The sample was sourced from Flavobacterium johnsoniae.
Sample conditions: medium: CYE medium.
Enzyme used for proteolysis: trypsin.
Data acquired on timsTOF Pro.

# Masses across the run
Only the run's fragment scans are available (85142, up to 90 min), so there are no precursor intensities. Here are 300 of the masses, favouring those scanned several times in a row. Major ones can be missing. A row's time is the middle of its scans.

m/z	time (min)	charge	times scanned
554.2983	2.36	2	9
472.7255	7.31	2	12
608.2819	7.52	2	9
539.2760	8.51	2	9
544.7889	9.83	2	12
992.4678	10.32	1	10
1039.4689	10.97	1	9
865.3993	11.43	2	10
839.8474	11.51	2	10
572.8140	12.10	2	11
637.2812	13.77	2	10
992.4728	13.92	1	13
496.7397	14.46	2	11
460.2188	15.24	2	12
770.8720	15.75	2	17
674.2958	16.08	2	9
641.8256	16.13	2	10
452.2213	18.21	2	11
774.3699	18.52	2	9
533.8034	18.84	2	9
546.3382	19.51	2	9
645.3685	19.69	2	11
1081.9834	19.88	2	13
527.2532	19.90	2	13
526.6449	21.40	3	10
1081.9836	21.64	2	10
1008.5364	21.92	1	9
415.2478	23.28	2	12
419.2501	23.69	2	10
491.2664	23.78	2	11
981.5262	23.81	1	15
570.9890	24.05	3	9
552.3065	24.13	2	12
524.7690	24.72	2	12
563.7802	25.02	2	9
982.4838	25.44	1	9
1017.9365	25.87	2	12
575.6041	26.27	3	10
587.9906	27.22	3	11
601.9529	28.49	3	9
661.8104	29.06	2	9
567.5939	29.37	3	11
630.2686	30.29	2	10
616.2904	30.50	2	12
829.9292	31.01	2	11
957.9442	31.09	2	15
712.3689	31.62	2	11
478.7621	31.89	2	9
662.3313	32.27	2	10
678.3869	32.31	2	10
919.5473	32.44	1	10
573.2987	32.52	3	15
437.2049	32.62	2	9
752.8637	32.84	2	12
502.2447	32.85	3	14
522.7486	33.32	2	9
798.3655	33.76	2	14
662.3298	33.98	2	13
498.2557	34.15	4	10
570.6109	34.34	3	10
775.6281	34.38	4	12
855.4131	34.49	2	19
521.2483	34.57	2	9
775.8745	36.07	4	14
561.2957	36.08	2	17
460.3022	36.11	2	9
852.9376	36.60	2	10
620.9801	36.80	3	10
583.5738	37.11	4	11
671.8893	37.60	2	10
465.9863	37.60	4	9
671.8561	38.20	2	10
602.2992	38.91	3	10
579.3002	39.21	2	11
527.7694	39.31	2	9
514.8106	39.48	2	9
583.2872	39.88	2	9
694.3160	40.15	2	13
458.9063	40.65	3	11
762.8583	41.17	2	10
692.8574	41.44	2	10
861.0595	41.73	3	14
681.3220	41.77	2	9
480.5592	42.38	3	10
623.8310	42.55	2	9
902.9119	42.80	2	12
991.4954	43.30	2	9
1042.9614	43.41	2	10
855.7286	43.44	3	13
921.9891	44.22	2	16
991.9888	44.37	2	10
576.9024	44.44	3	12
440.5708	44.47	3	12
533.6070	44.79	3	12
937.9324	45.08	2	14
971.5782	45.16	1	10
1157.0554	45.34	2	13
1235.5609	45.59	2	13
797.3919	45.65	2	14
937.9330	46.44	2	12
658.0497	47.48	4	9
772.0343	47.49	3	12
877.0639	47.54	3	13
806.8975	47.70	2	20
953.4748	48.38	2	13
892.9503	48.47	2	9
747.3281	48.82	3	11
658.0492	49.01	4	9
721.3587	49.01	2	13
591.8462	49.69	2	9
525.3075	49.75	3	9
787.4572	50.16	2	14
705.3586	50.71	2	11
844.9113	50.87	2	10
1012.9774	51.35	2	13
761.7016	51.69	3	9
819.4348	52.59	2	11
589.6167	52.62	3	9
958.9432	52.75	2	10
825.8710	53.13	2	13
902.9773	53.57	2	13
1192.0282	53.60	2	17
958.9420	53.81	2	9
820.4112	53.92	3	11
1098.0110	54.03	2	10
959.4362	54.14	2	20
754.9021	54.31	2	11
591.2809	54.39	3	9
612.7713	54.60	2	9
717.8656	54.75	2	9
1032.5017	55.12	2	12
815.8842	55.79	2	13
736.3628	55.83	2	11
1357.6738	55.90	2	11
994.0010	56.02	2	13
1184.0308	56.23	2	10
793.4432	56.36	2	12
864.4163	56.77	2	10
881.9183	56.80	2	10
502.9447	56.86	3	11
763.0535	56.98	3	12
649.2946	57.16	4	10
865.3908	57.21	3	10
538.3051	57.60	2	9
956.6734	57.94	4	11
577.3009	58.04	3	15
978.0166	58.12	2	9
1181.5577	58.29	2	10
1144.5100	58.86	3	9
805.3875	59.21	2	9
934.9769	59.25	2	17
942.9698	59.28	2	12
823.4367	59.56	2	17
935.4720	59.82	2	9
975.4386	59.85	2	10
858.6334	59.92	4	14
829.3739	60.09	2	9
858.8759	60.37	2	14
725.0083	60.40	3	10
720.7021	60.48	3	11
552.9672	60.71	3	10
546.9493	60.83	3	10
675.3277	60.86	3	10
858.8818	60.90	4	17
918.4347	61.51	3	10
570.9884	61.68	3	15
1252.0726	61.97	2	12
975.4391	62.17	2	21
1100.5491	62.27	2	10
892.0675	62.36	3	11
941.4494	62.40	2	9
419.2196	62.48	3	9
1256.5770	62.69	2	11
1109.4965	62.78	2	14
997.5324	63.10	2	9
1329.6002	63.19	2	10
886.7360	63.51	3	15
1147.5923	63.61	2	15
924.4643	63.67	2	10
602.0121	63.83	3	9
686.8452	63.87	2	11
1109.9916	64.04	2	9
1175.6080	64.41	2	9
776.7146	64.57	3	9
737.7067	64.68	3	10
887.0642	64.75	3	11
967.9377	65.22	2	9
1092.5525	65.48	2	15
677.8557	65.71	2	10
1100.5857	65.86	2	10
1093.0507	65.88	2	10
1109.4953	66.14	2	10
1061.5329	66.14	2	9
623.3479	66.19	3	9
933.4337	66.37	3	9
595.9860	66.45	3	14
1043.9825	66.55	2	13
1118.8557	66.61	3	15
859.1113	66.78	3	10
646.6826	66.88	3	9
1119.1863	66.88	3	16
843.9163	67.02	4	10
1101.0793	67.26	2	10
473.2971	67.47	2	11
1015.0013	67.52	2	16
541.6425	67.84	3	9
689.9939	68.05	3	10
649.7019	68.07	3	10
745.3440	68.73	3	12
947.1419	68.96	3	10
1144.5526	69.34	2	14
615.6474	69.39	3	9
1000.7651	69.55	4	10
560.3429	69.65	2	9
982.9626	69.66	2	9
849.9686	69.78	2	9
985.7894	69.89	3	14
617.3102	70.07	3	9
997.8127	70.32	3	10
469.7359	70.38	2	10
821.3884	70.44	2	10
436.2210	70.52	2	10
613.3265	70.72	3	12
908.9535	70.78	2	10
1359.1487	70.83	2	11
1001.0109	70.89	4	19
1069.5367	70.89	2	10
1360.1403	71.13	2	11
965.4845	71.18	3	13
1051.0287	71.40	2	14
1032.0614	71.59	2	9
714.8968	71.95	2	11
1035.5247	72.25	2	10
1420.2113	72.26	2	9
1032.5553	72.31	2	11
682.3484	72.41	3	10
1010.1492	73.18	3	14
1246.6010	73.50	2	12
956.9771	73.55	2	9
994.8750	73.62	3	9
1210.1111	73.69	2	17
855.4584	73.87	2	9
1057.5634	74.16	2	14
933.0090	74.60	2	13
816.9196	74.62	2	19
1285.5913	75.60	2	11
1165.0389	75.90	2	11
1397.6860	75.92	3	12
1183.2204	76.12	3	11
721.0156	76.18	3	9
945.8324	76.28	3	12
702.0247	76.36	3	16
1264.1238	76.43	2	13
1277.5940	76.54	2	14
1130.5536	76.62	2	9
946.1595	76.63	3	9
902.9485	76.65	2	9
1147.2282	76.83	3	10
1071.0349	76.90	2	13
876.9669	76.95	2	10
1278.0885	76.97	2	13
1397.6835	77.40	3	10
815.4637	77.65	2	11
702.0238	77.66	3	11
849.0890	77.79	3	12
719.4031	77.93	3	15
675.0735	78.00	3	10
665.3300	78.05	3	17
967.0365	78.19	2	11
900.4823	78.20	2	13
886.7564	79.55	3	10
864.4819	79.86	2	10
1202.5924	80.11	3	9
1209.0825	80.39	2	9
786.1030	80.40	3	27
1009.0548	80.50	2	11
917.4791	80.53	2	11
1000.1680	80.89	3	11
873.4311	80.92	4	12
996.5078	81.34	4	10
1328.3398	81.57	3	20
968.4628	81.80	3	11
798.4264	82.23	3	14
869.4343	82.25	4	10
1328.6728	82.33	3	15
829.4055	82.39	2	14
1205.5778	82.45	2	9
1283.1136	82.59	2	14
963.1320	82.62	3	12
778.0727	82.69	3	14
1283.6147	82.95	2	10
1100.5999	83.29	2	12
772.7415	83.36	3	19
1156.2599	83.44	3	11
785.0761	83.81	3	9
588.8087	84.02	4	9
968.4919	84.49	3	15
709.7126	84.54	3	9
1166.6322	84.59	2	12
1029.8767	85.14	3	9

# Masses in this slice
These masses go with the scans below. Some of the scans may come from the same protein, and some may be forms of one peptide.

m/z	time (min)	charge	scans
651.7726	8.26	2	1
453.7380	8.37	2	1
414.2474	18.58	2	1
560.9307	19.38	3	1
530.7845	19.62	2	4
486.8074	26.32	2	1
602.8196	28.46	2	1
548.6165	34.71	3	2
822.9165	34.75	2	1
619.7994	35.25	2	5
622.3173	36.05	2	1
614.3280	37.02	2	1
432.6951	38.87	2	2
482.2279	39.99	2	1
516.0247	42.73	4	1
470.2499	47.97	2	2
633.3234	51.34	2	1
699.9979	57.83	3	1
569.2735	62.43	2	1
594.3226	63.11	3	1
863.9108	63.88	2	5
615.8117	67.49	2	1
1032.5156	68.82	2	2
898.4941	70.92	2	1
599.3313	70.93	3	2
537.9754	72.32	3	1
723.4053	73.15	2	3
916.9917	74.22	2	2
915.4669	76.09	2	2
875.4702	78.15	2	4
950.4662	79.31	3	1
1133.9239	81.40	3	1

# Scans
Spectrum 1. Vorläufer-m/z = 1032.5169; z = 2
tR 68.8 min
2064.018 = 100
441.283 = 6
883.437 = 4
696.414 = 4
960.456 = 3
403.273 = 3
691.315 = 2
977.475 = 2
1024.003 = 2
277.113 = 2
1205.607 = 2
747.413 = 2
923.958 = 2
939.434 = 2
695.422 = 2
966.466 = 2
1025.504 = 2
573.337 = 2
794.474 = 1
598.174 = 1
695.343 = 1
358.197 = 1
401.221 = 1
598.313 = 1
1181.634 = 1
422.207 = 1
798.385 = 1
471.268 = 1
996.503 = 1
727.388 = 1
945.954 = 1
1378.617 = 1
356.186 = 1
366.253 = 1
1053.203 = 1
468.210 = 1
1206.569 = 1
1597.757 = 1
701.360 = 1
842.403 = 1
Peak assignments: 356.19 b4; 598.31 b6; 695.42 y7; 727.39 b7-H2O; 794.47 y8; 798.39 y14++; 842.40 b8-H2O; 883.44 y16++; 923.96 b17++; 1024.00 parent-NH3++; 2064.02 parent
Ranked matches: {"IGQGIEFDYSC[+57.0215]VHGVLAAK": 0.90}

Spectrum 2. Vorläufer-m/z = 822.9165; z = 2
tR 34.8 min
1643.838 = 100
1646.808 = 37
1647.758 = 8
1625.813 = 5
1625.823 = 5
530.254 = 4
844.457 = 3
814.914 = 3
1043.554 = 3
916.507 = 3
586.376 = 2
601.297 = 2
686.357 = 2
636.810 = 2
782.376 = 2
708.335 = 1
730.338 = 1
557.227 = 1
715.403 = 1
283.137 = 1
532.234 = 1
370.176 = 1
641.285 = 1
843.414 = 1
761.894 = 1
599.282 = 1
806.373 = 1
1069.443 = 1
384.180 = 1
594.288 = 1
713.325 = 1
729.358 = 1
Peak assignments: 530.25 b5; 586.38 y5; 601.30 b6; 686.36 y12++; 715.40 y6; 729.36 b7; 782.38 b8-H2O; 844.46 y7; 1043.55 y9; 1643.84 parent
Ranked matches: {"TGNKEAQAEEALLNR at M+1": 0.85}

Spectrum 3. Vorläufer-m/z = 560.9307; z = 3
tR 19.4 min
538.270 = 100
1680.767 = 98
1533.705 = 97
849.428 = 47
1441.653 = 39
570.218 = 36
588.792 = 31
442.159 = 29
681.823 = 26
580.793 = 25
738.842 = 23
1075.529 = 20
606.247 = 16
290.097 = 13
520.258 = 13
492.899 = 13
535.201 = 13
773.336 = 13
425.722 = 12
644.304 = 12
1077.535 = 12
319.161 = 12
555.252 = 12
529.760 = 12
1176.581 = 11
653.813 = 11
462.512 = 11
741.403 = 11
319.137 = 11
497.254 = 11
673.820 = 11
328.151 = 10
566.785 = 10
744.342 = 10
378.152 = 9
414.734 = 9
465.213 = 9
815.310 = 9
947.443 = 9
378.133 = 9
Peak assignments: 290.10 SSD internal; 319.14 b3; 319.16 y3; 328.15 ETP internal; 492.90 y14+++; 529.76 y10-NH3++; 538.27 y10++; 555.25 parent-NH3+++; 588.79 y11++; 606.25 b6; 644.30 y12-H2O++; 681.82 b13++; 738.84 y14++; 815.31 b8-NH3; 849.43 y8; 1075.53 y10; 1176.58 y11; 1533.71 y15; 1680.77 parent
Ranked matches: {"FGNGETPESSDLKGDK": 0.90}

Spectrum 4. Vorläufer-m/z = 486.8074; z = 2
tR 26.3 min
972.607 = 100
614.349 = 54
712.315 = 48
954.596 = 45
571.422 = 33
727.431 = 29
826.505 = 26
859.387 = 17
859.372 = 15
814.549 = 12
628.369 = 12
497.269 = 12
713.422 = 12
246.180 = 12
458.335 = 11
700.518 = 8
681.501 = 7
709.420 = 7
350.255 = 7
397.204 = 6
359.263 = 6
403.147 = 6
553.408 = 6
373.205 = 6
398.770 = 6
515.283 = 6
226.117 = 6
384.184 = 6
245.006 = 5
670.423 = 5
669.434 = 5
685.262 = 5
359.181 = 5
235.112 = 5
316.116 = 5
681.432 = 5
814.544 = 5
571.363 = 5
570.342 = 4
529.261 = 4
Peak assignments: 246.18 y2; 350.26 y6++; 359.26 y3; 384.18 b4-H2O; 398.77 y7-H2O++; 458.34 y4; 497.27 b5-H2O; 515.28 b5; 571.42 y5; 614.35 b6; 709.42 b7-H2O; 727.43 b7; 814.54 y7; 826.51 b8; 972.61 parent
Ranked matches: {"GTDKIVLVK": 0.99}

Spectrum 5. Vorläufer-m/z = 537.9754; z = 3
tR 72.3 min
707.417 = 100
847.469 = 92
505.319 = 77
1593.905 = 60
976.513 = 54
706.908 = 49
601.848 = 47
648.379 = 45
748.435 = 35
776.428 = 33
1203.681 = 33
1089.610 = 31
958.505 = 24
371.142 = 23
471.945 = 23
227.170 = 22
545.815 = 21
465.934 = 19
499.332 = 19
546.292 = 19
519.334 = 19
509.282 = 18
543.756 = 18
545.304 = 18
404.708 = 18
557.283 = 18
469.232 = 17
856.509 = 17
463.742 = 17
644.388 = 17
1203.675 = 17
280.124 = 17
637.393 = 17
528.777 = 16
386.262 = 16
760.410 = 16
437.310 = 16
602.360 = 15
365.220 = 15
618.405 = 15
Peak assignments: 280.12 b3-NH3; 437.31 PIII internal; 505.32 b5-H2O; 519.33 y4; 545.30 y9++; 601.85 y10++; 618.41 b6-H2O; 637.39 PIIIEA internal; 648.38 y5; 706.91 y12++; 748.44 b7-NH3; 776.43 y6; 847.47 y7; 958.51 y8-H2O; 976.51 y8; 1089.61 y9
Ranked matches: {"QAPIIIEAQEMLKK": 0.99}

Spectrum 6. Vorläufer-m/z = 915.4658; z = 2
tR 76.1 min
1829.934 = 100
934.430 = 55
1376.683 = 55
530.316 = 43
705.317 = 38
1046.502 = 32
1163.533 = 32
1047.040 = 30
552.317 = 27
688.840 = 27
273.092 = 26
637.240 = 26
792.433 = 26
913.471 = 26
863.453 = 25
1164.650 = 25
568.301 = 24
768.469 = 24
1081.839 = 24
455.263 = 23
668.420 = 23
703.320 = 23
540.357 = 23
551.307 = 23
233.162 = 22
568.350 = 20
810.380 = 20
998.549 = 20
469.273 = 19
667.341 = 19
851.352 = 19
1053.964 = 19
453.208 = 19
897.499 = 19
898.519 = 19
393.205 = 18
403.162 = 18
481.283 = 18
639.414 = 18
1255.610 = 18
Peak assignments: 455.26 b5; 540.36 a6; 568.35 b6; 703.32 y6; 768.47 b8; 897.50 b9; 1163.53 y10; 1829.93 parent
Ranked matches: {"ANIGVLVTEVMPNGMER": 0.90}

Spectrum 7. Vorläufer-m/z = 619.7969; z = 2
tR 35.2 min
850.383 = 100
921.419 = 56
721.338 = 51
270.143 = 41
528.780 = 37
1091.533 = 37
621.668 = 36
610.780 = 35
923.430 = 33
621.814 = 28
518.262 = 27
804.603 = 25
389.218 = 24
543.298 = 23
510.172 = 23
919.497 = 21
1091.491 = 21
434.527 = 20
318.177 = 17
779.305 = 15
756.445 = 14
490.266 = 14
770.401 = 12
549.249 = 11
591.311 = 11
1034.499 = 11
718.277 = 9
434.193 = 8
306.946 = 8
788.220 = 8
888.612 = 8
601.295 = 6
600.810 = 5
Peak assignments: 318.18 b3; 389.22 b4; 490.27 a5; 518.26 b5; 549.25 y5; 601.30 b6-H2O; 721.34 y7; 850.38 y8; 921.42 y9; 1034.50 y10; 1091.53 y11
Ranked matches: {"FGIAETADEASK": 0.99}

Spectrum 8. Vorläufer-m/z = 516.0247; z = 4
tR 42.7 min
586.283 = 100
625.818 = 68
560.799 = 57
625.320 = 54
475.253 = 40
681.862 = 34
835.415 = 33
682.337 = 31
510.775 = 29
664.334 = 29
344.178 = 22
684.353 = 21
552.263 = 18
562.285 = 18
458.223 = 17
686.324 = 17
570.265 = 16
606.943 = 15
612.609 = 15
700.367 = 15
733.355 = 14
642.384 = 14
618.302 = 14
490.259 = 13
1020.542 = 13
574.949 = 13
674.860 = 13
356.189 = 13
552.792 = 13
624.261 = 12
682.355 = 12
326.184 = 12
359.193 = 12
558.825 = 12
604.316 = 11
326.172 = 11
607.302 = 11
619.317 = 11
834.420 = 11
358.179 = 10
Peak assignments: 326.17 b3-H2O; 344.18 b3; 358.18 y6-H2O++; 359.19 KTE internal; 458.22 b4; 560.80 y10++; 586.28 b5; 625.32 y11++; 625.82 y11++ iso1; 681.86 y12++; 682.34 b6-NH3; 834.42 y7
Ranked matches: {"TEINQLIETGKTEEEAKK": 0.90}

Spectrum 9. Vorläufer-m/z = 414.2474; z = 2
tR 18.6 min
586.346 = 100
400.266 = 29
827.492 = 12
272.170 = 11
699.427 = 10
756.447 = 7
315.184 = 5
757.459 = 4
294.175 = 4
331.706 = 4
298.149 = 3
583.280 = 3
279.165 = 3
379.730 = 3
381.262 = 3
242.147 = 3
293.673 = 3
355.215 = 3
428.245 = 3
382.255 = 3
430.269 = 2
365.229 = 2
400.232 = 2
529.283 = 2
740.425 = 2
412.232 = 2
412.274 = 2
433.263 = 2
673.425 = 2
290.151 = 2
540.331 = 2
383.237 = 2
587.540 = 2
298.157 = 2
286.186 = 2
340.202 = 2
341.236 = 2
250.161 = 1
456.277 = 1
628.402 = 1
Peak assignments: 242.15 b3; 272.17 y2; 293.67 y4++; 382.26 y3-H2O; 383.24 y3-NH3; 400.27 y3; 412.23 WKP internal; 586.35 y4; 699.43 y5; 756.45 y6
Ranked matches: {"AGIWKPR": 0.99}

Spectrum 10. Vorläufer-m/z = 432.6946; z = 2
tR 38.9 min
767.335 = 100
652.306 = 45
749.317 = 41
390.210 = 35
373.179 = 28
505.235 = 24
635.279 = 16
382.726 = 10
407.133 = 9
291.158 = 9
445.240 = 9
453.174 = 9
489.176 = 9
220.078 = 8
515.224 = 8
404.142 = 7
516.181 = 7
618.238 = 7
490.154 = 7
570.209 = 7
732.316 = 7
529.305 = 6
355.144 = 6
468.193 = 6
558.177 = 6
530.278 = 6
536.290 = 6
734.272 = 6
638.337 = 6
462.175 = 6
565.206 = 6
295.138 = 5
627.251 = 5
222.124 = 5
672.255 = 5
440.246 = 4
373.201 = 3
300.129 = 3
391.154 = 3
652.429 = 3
Peak assignments: 373.18 y3-NH3; 390.21 y3; 505.24 y4; 635.28 y5-NH3; 652.31 y5; 672.26 b6-H2O; 749.32 y6-H2O; 767.34 y6
Ranked matches: {"PDFDTNR": 0.99}

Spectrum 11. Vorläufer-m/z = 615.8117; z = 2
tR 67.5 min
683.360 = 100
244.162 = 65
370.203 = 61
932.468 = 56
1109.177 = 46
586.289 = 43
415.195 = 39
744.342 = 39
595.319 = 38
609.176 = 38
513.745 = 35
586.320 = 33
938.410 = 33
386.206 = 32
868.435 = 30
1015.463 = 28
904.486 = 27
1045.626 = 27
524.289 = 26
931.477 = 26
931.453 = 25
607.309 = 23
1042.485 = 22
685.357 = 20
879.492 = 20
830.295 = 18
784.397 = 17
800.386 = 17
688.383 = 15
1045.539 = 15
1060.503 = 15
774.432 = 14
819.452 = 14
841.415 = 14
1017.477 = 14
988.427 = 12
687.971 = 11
Peak assignments: 586.29 y4; 607.31 parent-NH3++; 683.36 y5; 784.40 y6; 931.48 y7; 1042.49 y8-H2O; 1060.50 y8
Ranked matches: {"GIEFTPTFYR": 0.99}

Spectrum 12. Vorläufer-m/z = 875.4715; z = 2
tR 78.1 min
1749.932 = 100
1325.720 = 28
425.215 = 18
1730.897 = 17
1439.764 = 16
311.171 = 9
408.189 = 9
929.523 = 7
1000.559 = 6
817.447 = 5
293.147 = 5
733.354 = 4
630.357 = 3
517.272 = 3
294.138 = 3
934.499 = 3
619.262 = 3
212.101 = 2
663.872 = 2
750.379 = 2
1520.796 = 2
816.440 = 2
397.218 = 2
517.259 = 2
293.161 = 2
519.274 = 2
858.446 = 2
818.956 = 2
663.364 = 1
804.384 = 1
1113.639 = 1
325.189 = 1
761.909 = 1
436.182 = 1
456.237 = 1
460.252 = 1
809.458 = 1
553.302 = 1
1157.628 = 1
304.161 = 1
Peak assignments: 212.10 b2; 293.16 b3-H2O; 304.16 y2; 311.17 b3; 397.22 a4; 408.19 b4-NH3; 425.22 b4; 460.25 y4; 517.27 y5; 630.36 y6; 663.36 y12++; 663.87 y12++ iso1; 733.35 b7-NH3; 750.38 b7; 804.38 b8-NH3; 816.44 y7; 929.52 y8; 934.50 b9; 1000.56 y9; 1113.64 y10; 1325.72 y12; 1439.76 y13; 1749.93 parent
Ranked matches: {"NPVNPDLALWLGGVER": 0.99}

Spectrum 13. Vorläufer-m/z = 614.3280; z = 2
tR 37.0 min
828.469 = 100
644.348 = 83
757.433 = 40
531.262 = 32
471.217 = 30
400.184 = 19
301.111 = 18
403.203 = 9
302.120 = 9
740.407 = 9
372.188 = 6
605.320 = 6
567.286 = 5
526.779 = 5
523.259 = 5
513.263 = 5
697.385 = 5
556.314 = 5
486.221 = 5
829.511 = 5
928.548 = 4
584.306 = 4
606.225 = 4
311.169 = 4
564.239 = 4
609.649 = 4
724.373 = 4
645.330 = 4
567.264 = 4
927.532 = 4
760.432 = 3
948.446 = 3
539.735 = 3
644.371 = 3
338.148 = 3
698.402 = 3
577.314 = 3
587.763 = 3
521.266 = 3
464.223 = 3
Peak assignments: 301.11 b3; 372.19 a4; 400.18 b4; 403.20 y3; 471.22 b5; 531.26 y4; 567.29 b6-NH3; 584.31 b6; 605.32 parent-H2O++; 644.35 y5; 697.39 b7; 740.41 y6-NH3; 757.43 y6; 828.47 y7; 927.53 y8
Ranked matches: {"DANVAILQNNR": 0.99}

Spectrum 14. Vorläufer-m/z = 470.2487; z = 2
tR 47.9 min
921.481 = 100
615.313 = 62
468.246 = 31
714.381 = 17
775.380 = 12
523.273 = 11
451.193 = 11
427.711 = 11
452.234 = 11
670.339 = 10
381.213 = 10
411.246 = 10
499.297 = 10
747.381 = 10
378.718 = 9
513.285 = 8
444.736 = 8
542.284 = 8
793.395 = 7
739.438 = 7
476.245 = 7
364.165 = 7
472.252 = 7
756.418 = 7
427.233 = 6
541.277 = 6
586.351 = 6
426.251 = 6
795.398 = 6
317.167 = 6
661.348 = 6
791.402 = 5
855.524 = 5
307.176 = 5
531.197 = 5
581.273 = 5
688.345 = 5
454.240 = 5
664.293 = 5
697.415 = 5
Peak assignments: 307.18 b3-H2O; 381.21 y3; 454.24 b4-H2O; 468.25 y4; 472.25 b4; 541.28 b5-H2O; 615.31 y5; 688.35 b6-H2O; 714.38 y6; 775.38 b7-H2O; 793.40 b7
Ranked matches: {"QPVFSFSK": 0.99}

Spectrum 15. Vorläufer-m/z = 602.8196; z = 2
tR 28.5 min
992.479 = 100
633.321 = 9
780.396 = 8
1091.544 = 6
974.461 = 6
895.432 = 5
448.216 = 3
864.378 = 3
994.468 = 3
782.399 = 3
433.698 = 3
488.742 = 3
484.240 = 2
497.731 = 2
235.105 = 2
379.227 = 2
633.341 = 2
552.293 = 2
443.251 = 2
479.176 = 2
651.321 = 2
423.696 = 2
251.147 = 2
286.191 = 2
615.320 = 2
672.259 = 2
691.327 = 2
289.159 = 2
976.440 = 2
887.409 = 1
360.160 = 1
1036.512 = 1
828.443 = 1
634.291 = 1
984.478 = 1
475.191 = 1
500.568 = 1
Peak assignments: 286.19 y2-NH3; 448.22 y7++; 479.18 DFDT internal; 615.32 y5-H2O; 633.34 y5; 780.40 y6; 895.43 y7; 974.46 y8-H2O; 992.48 y8; 1091.54 y9
Ranked matches: {"IVPDFDTNRK": 0.99}

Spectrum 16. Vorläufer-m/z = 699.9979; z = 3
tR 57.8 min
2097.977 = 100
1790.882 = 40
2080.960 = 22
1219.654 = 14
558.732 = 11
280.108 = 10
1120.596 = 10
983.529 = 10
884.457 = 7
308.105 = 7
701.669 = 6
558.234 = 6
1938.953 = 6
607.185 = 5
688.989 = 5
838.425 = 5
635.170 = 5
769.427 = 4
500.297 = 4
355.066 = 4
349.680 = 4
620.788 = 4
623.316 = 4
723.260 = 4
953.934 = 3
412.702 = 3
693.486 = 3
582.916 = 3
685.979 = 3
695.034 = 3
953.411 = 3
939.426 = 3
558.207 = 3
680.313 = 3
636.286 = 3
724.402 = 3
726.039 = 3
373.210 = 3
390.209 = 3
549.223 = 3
Peak assignments: 280.11 a2; 308.11 b2; 549.22 b9-H2O++; 558.23 b9++; 635.17 b5-NH3; 769.43 y7; 838.43 y15++; 884.46 y8; 953.93 b17-NH3++; 983.53 y9; 1120.60 y10; 1219.65 y11; 1790.88 y16; 2097.98 parent
Ranked matches: {"C[+57.0215]FDNDNIVHVDGNVNPIR": 0.90}

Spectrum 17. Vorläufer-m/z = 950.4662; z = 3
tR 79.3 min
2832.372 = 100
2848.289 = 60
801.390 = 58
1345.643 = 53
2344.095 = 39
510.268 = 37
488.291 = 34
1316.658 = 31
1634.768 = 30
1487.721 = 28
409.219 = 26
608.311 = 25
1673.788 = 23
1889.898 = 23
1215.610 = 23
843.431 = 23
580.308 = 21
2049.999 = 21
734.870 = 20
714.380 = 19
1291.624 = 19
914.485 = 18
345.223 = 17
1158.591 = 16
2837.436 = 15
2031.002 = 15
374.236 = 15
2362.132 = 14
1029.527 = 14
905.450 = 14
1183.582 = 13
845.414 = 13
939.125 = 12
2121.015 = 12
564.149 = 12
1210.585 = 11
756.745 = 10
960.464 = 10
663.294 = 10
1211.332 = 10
Peak assignments: 374.24 b3; 409.22 y3; 488.29 b4; 510.27 y4; 608.31 y10++; 714.38 b6; 801.39 y6; 843.43 b7; 914.49 y7; 960.46 y17++; 1029.53 b9; 1158.59 y9; 1215.61 y10; 1291.62 b11; 1316.66 y11; 1345.64 b12-NH3; 1487.72 y13; 1634.77 b15; 1673.79 b16-H2O; 2031.00 b19-H2O; 2344.10 y21-H2O; 2362.13 y21
Ranked matches: {"ILFNPEESVDFAGNTGPFIQYTYAR": 0.99}

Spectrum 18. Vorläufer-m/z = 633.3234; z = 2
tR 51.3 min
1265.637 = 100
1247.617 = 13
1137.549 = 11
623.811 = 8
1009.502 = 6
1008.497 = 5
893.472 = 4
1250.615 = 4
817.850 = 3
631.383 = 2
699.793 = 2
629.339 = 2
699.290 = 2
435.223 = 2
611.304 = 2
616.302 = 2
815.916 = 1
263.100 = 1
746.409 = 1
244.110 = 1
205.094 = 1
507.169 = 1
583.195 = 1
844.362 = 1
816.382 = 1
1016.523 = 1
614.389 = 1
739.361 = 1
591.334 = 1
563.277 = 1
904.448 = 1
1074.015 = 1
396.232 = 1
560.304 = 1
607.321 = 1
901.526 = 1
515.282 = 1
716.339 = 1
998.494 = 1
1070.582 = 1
Peak assignments: 631.38 y5; 746.41 y6; 893.47 y7; 1008.50 y8; 1009.50 y8 iso1; 1137.55 y9; 1265.64 parent
Ranked matches: {"KEDFDELLTR": 0.90}

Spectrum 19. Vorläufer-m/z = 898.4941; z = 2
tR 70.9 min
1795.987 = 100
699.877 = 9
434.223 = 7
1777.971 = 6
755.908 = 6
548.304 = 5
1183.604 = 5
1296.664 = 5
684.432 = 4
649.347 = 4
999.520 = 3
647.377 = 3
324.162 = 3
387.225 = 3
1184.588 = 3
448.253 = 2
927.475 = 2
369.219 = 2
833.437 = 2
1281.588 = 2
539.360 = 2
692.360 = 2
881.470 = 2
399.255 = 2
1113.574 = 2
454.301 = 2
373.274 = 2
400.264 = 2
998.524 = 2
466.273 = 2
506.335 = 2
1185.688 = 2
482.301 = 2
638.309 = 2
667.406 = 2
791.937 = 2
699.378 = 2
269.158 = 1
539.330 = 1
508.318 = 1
Peak assignments: 399.26 b4; 434.22 y4; 482.30 b5-H2O; 684.43 b7; 699.38 y14++; 755.91 y15++; 833.44 y17-NH3++; 927.48 y9; 998.52 y10; 1183.60 y12; 1296.66 y13; 1795.99 parent
Ranked matches: {"LTALTLANAGHSVIAGMR": 0.90}

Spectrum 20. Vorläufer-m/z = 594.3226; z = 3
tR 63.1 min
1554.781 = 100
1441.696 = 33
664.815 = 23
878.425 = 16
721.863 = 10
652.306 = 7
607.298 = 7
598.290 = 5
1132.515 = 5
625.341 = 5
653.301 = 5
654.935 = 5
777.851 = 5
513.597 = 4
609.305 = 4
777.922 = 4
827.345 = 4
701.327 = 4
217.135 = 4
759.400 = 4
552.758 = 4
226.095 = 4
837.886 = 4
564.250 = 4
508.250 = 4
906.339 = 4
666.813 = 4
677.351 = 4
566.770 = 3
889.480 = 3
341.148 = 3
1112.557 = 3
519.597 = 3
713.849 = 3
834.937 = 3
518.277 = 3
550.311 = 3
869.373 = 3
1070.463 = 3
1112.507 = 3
Peak assignments: 508.25 y8++; 598.29 y10-H2O++; 607.30 y10++; 664.82 y11++; 878.43 y7; 1112.56 y9; 1441.70 y12; 1554.78 y13
Ranked matches: {"LIILDTPHPDENIYK": 0.99}

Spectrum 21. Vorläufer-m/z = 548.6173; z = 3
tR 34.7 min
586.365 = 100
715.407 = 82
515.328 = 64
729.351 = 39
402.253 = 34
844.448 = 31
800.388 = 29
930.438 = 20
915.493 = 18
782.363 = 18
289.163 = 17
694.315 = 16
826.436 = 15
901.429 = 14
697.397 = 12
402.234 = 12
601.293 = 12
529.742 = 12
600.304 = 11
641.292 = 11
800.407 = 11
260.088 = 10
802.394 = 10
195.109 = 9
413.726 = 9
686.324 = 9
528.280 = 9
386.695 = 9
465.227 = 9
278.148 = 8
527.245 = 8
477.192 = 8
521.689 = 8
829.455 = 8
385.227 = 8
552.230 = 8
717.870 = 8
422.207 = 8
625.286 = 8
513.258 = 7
Peak assignments: 289.16 y2; 385.23 y3-NH3; 402.25 y3; 413.73 y7-H2O++; 465.23 b9++; 515.33 y4; 529.74 b10++; 586.37 y5; 601.29 b6; 697.40 y6-H2O; 715.41 y6; 729.35 b7; 800.39 b8; 826.44 y7-H2O; 844.45 y7; 915.49 y8
Ranked matches: {"TGNKEAQAEEALLNR": 0.99}

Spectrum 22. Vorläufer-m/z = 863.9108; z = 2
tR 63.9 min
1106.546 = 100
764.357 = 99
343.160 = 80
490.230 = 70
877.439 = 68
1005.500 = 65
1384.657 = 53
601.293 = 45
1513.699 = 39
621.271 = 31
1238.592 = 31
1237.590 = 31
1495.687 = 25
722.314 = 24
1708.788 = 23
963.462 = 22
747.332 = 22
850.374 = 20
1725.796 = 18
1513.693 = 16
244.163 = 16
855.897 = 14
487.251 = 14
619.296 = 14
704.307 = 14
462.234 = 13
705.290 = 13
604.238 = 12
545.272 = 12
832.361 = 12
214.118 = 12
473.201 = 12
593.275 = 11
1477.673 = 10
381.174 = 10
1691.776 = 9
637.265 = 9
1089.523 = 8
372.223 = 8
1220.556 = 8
Peak assignments: no assignments
Ranked matches: no reliable match

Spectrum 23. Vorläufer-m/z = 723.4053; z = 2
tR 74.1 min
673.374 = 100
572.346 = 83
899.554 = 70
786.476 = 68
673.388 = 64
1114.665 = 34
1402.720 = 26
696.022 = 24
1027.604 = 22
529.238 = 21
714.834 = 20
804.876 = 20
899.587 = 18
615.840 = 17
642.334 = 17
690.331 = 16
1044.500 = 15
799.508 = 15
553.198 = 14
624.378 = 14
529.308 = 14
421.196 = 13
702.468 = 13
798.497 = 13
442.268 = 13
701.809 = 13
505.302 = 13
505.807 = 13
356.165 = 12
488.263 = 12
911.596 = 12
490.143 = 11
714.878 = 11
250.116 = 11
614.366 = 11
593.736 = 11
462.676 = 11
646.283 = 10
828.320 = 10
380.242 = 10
Peak assignments: 442.27 LSQI internal; 505.30 y9-H2O++; 505.81 y9-NH3++; 529.24 b5-H2O; 572.35 y5; 614.37 y11++; 642.33 b6-H2O; 673.39 y6; 714.88 parent-NH3++; 786.48 y7; 899.55 y8; 1027.60 y9; 1114.67 y10
Ranked matches: {"MSLSQILTPSIQK": 0.99}

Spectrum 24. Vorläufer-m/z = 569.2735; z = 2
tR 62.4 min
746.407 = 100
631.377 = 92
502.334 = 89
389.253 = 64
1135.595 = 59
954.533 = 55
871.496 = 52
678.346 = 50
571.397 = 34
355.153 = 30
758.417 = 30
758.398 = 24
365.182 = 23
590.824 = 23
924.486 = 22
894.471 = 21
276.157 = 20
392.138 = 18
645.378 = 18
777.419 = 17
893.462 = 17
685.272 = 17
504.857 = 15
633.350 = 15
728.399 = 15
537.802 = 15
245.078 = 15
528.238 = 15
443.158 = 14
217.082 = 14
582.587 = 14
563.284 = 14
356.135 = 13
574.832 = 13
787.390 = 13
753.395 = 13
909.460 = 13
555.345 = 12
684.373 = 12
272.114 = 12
Against scan 18, the neutral mass is about 128.10 Da lighter. Shared peaks include that scan's y5, y6 and y7.
Peak assignments: 217.08 a2; 245.08 b2; 389.25 y3; 392.14 b3; 502.33 y4; 631.38 y5; 728.40 y6-H2O; 746.41 y6; 893.46 y7
Ranked matches: {"EDFDELLTR": 0.99}

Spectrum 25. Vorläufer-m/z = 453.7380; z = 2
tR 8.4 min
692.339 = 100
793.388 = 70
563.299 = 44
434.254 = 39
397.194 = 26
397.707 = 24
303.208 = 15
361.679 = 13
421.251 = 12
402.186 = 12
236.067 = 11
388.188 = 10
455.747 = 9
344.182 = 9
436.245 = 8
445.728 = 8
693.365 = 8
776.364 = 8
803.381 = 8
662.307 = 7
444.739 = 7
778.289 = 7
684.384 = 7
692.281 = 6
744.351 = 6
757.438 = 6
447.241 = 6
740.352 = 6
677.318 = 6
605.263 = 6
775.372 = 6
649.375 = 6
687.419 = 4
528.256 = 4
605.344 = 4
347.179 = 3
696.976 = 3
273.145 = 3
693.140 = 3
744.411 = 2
Peak assignments: 273.15 y4-H2O++; 344.18 b3; 388.19 y6-H2O++; 397.19 y6++; 434.25 y3; 444.74 parent-H2O++; 563.30 y4; 692.34 y5; 775.37 y6-H2O; 776.36 y6-NH3; 793.39 y6
Ranked matches: {"LTEEMKR": 0.98}

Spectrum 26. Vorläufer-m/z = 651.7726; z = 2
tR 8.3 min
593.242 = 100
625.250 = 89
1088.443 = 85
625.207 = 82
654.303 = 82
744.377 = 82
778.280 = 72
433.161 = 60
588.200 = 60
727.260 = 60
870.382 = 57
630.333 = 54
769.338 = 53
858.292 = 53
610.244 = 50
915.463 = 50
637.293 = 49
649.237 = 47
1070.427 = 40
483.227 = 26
Peak assignments: 433.16 b4; 637.29 y5-NH3; 649.24 b6; 654.30 y5; 769.34 y6; 778.28 b7; 870.38 y7
Ranked matches: {"TDDTTDEYSQK": 0.90}

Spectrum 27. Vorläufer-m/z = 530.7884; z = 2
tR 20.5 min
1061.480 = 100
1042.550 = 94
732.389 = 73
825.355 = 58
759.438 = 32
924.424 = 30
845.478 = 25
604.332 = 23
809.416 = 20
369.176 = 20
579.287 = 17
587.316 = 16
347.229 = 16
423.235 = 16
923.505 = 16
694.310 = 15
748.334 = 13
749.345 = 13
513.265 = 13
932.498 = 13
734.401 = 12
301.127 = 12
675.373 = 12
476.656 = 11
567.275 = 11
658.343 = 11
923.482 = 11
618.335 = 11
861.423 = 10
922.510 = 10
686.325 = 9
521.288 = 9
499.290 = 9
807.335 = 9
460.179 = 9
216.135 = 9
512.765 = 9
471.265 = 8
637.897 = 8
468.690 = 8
Peak assignments: 216.14 y2-H2O; 347.23 y3; 369.18 b4-NH3; 423.24 y8++; 604.33 y5; 658.34 y6-NH3; 675.37 y6; 732.39 y7; 809.42 b8-H2O; 845.48 y8; 932.50 y9
Ranked matches: {"QSIGAQELSK": 0.99}

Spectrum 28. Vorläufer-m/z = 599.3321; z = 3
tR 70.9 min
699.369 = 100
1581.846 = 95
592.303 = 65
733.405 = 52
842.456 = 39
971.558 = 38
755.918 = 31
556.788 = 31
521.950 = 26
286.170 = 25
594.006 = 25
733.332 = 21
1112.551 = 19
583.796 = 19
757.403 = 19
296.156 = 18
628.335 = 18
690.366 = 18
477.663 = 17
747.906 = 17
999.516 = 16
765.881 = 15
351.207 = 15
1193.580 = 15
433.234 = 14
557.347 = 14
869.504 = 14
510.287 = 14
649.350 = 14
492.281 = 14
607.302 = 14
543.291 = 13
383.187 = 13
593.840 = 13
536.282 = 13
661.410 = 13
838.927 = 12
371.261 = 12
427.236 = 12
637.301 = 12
Peak assignments: 556.79 y11++; 583.80 y12-NH3++; 592.30 y12++; 690.37 y14-H2O++; 699.37 y14++; 733.41 y7; 755.92 y15++; 869.50 b9; 1112.55 y11; 1581.85 y16
Ranked matches: {"LTALTLANAGHSVIAGMR": 0.90}

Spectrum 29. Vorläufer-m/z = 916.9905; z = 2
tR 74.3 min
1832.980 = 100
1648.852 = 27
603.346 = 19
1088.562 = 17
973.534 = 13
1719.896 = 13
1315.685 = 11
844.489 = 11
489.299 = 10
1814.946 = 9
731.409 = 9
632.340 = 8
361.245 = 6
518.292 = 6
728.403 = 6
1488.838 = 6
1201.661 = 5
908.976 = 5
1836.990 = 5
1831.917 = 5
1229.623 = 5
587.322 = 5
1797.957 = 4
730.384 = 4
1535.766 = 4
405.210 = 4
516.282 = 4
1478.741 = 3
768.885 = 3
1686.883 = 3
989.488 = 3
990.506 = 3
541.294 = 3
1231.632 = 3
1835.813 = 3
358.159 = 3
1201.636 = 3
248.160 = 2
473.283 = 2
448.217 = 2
Peak assignments: 248.16 y2; 358.16 LDE internal; 361.25 y3; 448.22 LGYN internal; 489.30 y4; 518.29 b5; 603.35 y5; 632.34 b6; 728.40 b7-NH3; 731.41 y6; 844.49 y7; 973.53 y8; 989.49 b9; 1088.56 y9; 1201.64 y10; 1315.69 y11; 1478.74 y12; 1535.77 y13; 1648.85 y14; 1686.88 b15; 1719.90 y15; 1832.98 parent
Ranked matches: {"LALGYNLDELQNQITK": 0.99}

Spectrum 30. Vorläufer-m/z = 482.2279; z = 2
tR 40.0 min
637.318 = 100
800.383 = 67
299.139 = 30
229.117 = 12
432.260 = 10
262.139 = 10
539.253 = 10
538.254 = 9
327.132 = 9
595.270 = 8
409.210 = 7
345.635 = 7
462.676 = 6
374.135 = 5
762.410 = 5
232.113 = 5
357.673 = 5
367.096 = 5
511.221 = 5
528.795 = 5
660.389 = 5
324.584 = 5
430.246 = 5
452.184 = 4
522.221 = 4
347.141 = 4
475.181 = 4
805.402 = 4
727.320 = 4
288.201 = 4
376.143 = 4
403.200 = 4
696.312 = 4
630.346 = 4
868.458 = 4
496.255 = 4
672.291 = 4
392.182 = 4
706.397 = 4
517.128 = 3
Peak assignments: 229.12 VE internal; 262.14 y2; 299.14 a2; 327.13 b2; 392.18 y3-NH3; 409.21 y3; 538.25 y4; 539.25 YVEF internal; 637.32 y5; 800.38 y6
Ranked matches: {"YYVEFDK": 0.99}

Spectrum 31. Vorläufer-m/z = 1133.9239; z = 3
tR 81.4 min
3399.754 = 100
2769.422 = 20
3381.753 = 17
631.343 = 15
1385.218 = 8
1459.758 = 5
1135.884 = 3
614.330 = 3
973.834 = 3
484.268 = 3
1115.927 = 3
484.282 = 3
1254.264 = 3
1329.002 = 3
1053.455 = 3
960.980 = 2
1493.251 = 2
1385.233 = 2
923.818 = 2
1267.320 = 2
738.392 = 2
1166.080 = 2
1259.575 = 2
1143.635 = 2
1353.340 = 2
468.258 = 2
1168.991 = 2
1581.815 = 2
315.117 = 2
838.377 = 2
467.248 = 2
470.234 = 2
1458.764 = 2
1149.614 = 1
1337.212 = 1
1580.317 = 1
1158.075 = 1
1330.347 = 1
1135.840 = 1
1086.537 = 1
Peak assignments: 467.25 b4-NH3; 484.28 b4; 614.33 b5-NH3; 631.34 b5; 738.39 y6; 1086.54 y9; 1166.08 y21++; 1385.22 y25++; 1458.76 y26++; 1581.82 b14; 2769.42 y25; 3399.75 parent
Ranked matches: {"QIELFPEVIQNAAQNHSPALIANYTYDLVK": 0.60}

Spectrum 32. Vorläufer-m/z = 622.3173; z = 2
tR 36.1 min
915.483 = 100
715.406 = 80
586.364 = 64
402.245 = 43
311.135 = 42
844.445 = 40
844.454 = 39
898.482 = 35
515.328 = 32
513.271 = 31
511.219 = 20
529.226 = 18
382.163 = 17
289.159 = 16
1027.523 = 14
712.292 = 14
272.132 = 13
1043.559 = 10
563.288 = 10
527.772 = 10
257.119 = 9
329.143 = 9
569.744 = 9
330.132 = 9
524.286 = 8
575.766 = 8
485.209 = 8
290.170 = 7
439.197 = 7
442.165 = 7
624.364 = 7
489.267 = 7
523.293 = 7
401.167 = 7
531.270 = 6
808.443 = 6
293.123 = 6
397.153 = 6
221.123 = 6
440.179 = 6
Compared with scan 21, this peptide measures about 400.21 Da lighter. Shared peaks include that scan's y2, y3, y4, y5, y6, y7 and y8. Moved by the same mass: that scan's b7 to 329.14 (b3 here).
Peak assignments: 272.13 y2-NH3; 289.16 y2; 311.14 b3-H2O; 329.14 b3; 401.17 AEEA internal; 402.25 y3; 511.22 b5-H2O; 513.27 y9-H2O++; 515.33 y4; 529.23 b5; 586.36 y5; 715.41 y6; 844.45 y7; 915.48 y8; 1043.56 y9
Ranked matches: {"EAQAEEALLNR": 0.99}

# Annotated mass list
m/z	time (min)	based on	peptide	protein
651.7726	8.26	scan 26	TDDTTDEYSQK	chorismate mutase (A5FML3)
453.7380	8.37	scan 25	LTEEMKR	Caldesmon (A5FB05)
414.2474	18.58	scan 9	AGIWKPR	chorismate mutase (A5FML3)
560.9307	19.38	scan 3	FGNGETPESSDLKGDK	argS
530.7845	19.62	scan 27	QSIGAQELSK	TonB-dependent receptor (A5FMJ2)
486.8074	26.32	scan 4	GTDKIVLVK	chorismate mutase (A5FML3)
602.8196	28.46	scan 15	IVPDFDTNRK	Ribose-phosphate pyrophosphokinase (A0A1M5RYJ3)
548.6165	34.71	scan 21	TGNKEAQAEEALLNR	ychF
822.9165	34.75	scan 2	TGNKEAQAEEALLNR at M+1	ychF
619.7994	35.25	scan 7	FGIAETADEASK	Carbamoyl-phosphate synthase large subunit (A0A1M7DXS4)
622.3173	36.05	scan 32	EAQAEEALLNR	ychF
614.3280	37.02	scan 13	DANVAILQNNR	chorismate mutase (A5FML3)
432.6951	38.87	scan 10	PDFDTNR	Ribose-phosphate pyrophosphokinase (A0A1M5RYJ3)
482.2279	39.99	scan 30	YYVEFDK	argS
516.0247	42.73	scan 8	TEINQLIETGKTEEEAKK	argS
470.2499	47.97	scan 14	QPVFSFSK	Carbamoyl-phosphate synthase large subunit (A0A1M7DXS4)
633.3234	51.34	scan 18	KEDFDELLTR	Carbamoyl-phosphate synthase large subunit (A0A1M7DXS4)
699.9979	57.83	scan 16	C[+57.0215]FDNDNIVHVDGNVNPIR	ychF
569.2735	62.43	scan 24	EDFDELLTR	Carbamoyl-phosphate synthase large subunit (A0A1M7DXS4)
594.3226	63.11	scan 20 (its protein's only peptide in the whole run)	LIILDTPHPDENIYK	Alpha/beta hydrolase fold protein (A5FF96) (rests on one peptide)
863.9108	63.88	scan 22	unlabelled	-
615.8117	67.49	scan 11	GIEFTPTFYR	DUF3298 domain-containing protein (A0A1M5G9Z6)
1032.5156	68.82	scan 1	IGQGIEFDYSC[+57.0215]VHGVLAAK	Carbamoyl-phosphate synthase large subunit (A0A1M7DXS4)
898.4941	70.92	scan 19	LTALTLANAGHSVIAGMR	NADP-dependent 3-hydroxy acid dehydrogenase YdfG (A0A1M5N215)
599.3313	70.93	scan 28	LTALTLANAGHSVIAGMR	NADP-dependent 3-hydroxy acid dehydrogenase YdfG (A0A1M5N215)
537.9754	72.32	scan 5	QAPIIIEAQEMLKK	argS
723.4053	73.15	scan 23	MSLSQILTPSIQK	argS
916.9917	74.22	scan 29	LALGYNLDELQNQITK	Carbamoyl-phosphate synthase large subunit (A0A1M7DXS4)
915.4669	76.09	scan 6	ANIGVLVTEVMPNGMER	Caldesmon (A5FB05)
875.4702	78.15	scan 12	NPVNPDLALWLGGVER	chorismate mutase (A5FML3)
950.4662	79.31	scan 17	ILFNPEESVDFAGNTGPFIQYTYAR	argS
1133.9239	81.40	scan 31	QIELFPEVIQNAAQNHSPALIANYTYDLVK (uncertain)	argS, if the peptide is right

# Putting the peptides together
- Scans 1, 7, 14, 18, 24 and 29: 6 peptides of Carbamoyl-phosphate synthase large subunit (SAMN05444388_10380, A0A1M7DXS4). These scans cover residues 186-195, 328-343, 581-599, 701-712 and 901-908 of its 951 residues.
- Scans 2, 16, 21 and 32: 3 peptides of Ribosome-binding ATPase YchF (ychF, A5FH20). These scans cover residues 104-121 and 151-165 of its 364 residues.
- Scans 3, 5, 8, 17, 23 and 30: 6 peptides of Arginine--tRNA ligase (argS, A5FND6). These scans cover residues 1-13, 177-192, 197-203, 207-238 and 459-483 of its 592 residues. Scan 31 may belong here too.
- Scans 4, 9, 12, 13 and 26: 5 peptides of chorismate mutase (Fjoh_0514, A5FML3). These scans cover residues 51-57, 128-152, 262-272 and 307-317 of its 360 residues.
- Scans 6 and 25: 2 peptides of Caldesmon (Fjoh_4622, A5FB05). These scans cover residues 183-189 and 274-290 of its 427 residues.
- Scans 10 and 15: 2 peptides of Ribose-phosphate pyrophosphokinase (SAMN05444388_10957, A0A1M5RYJ3). These scans cover residues 34-43 of its 275 residues.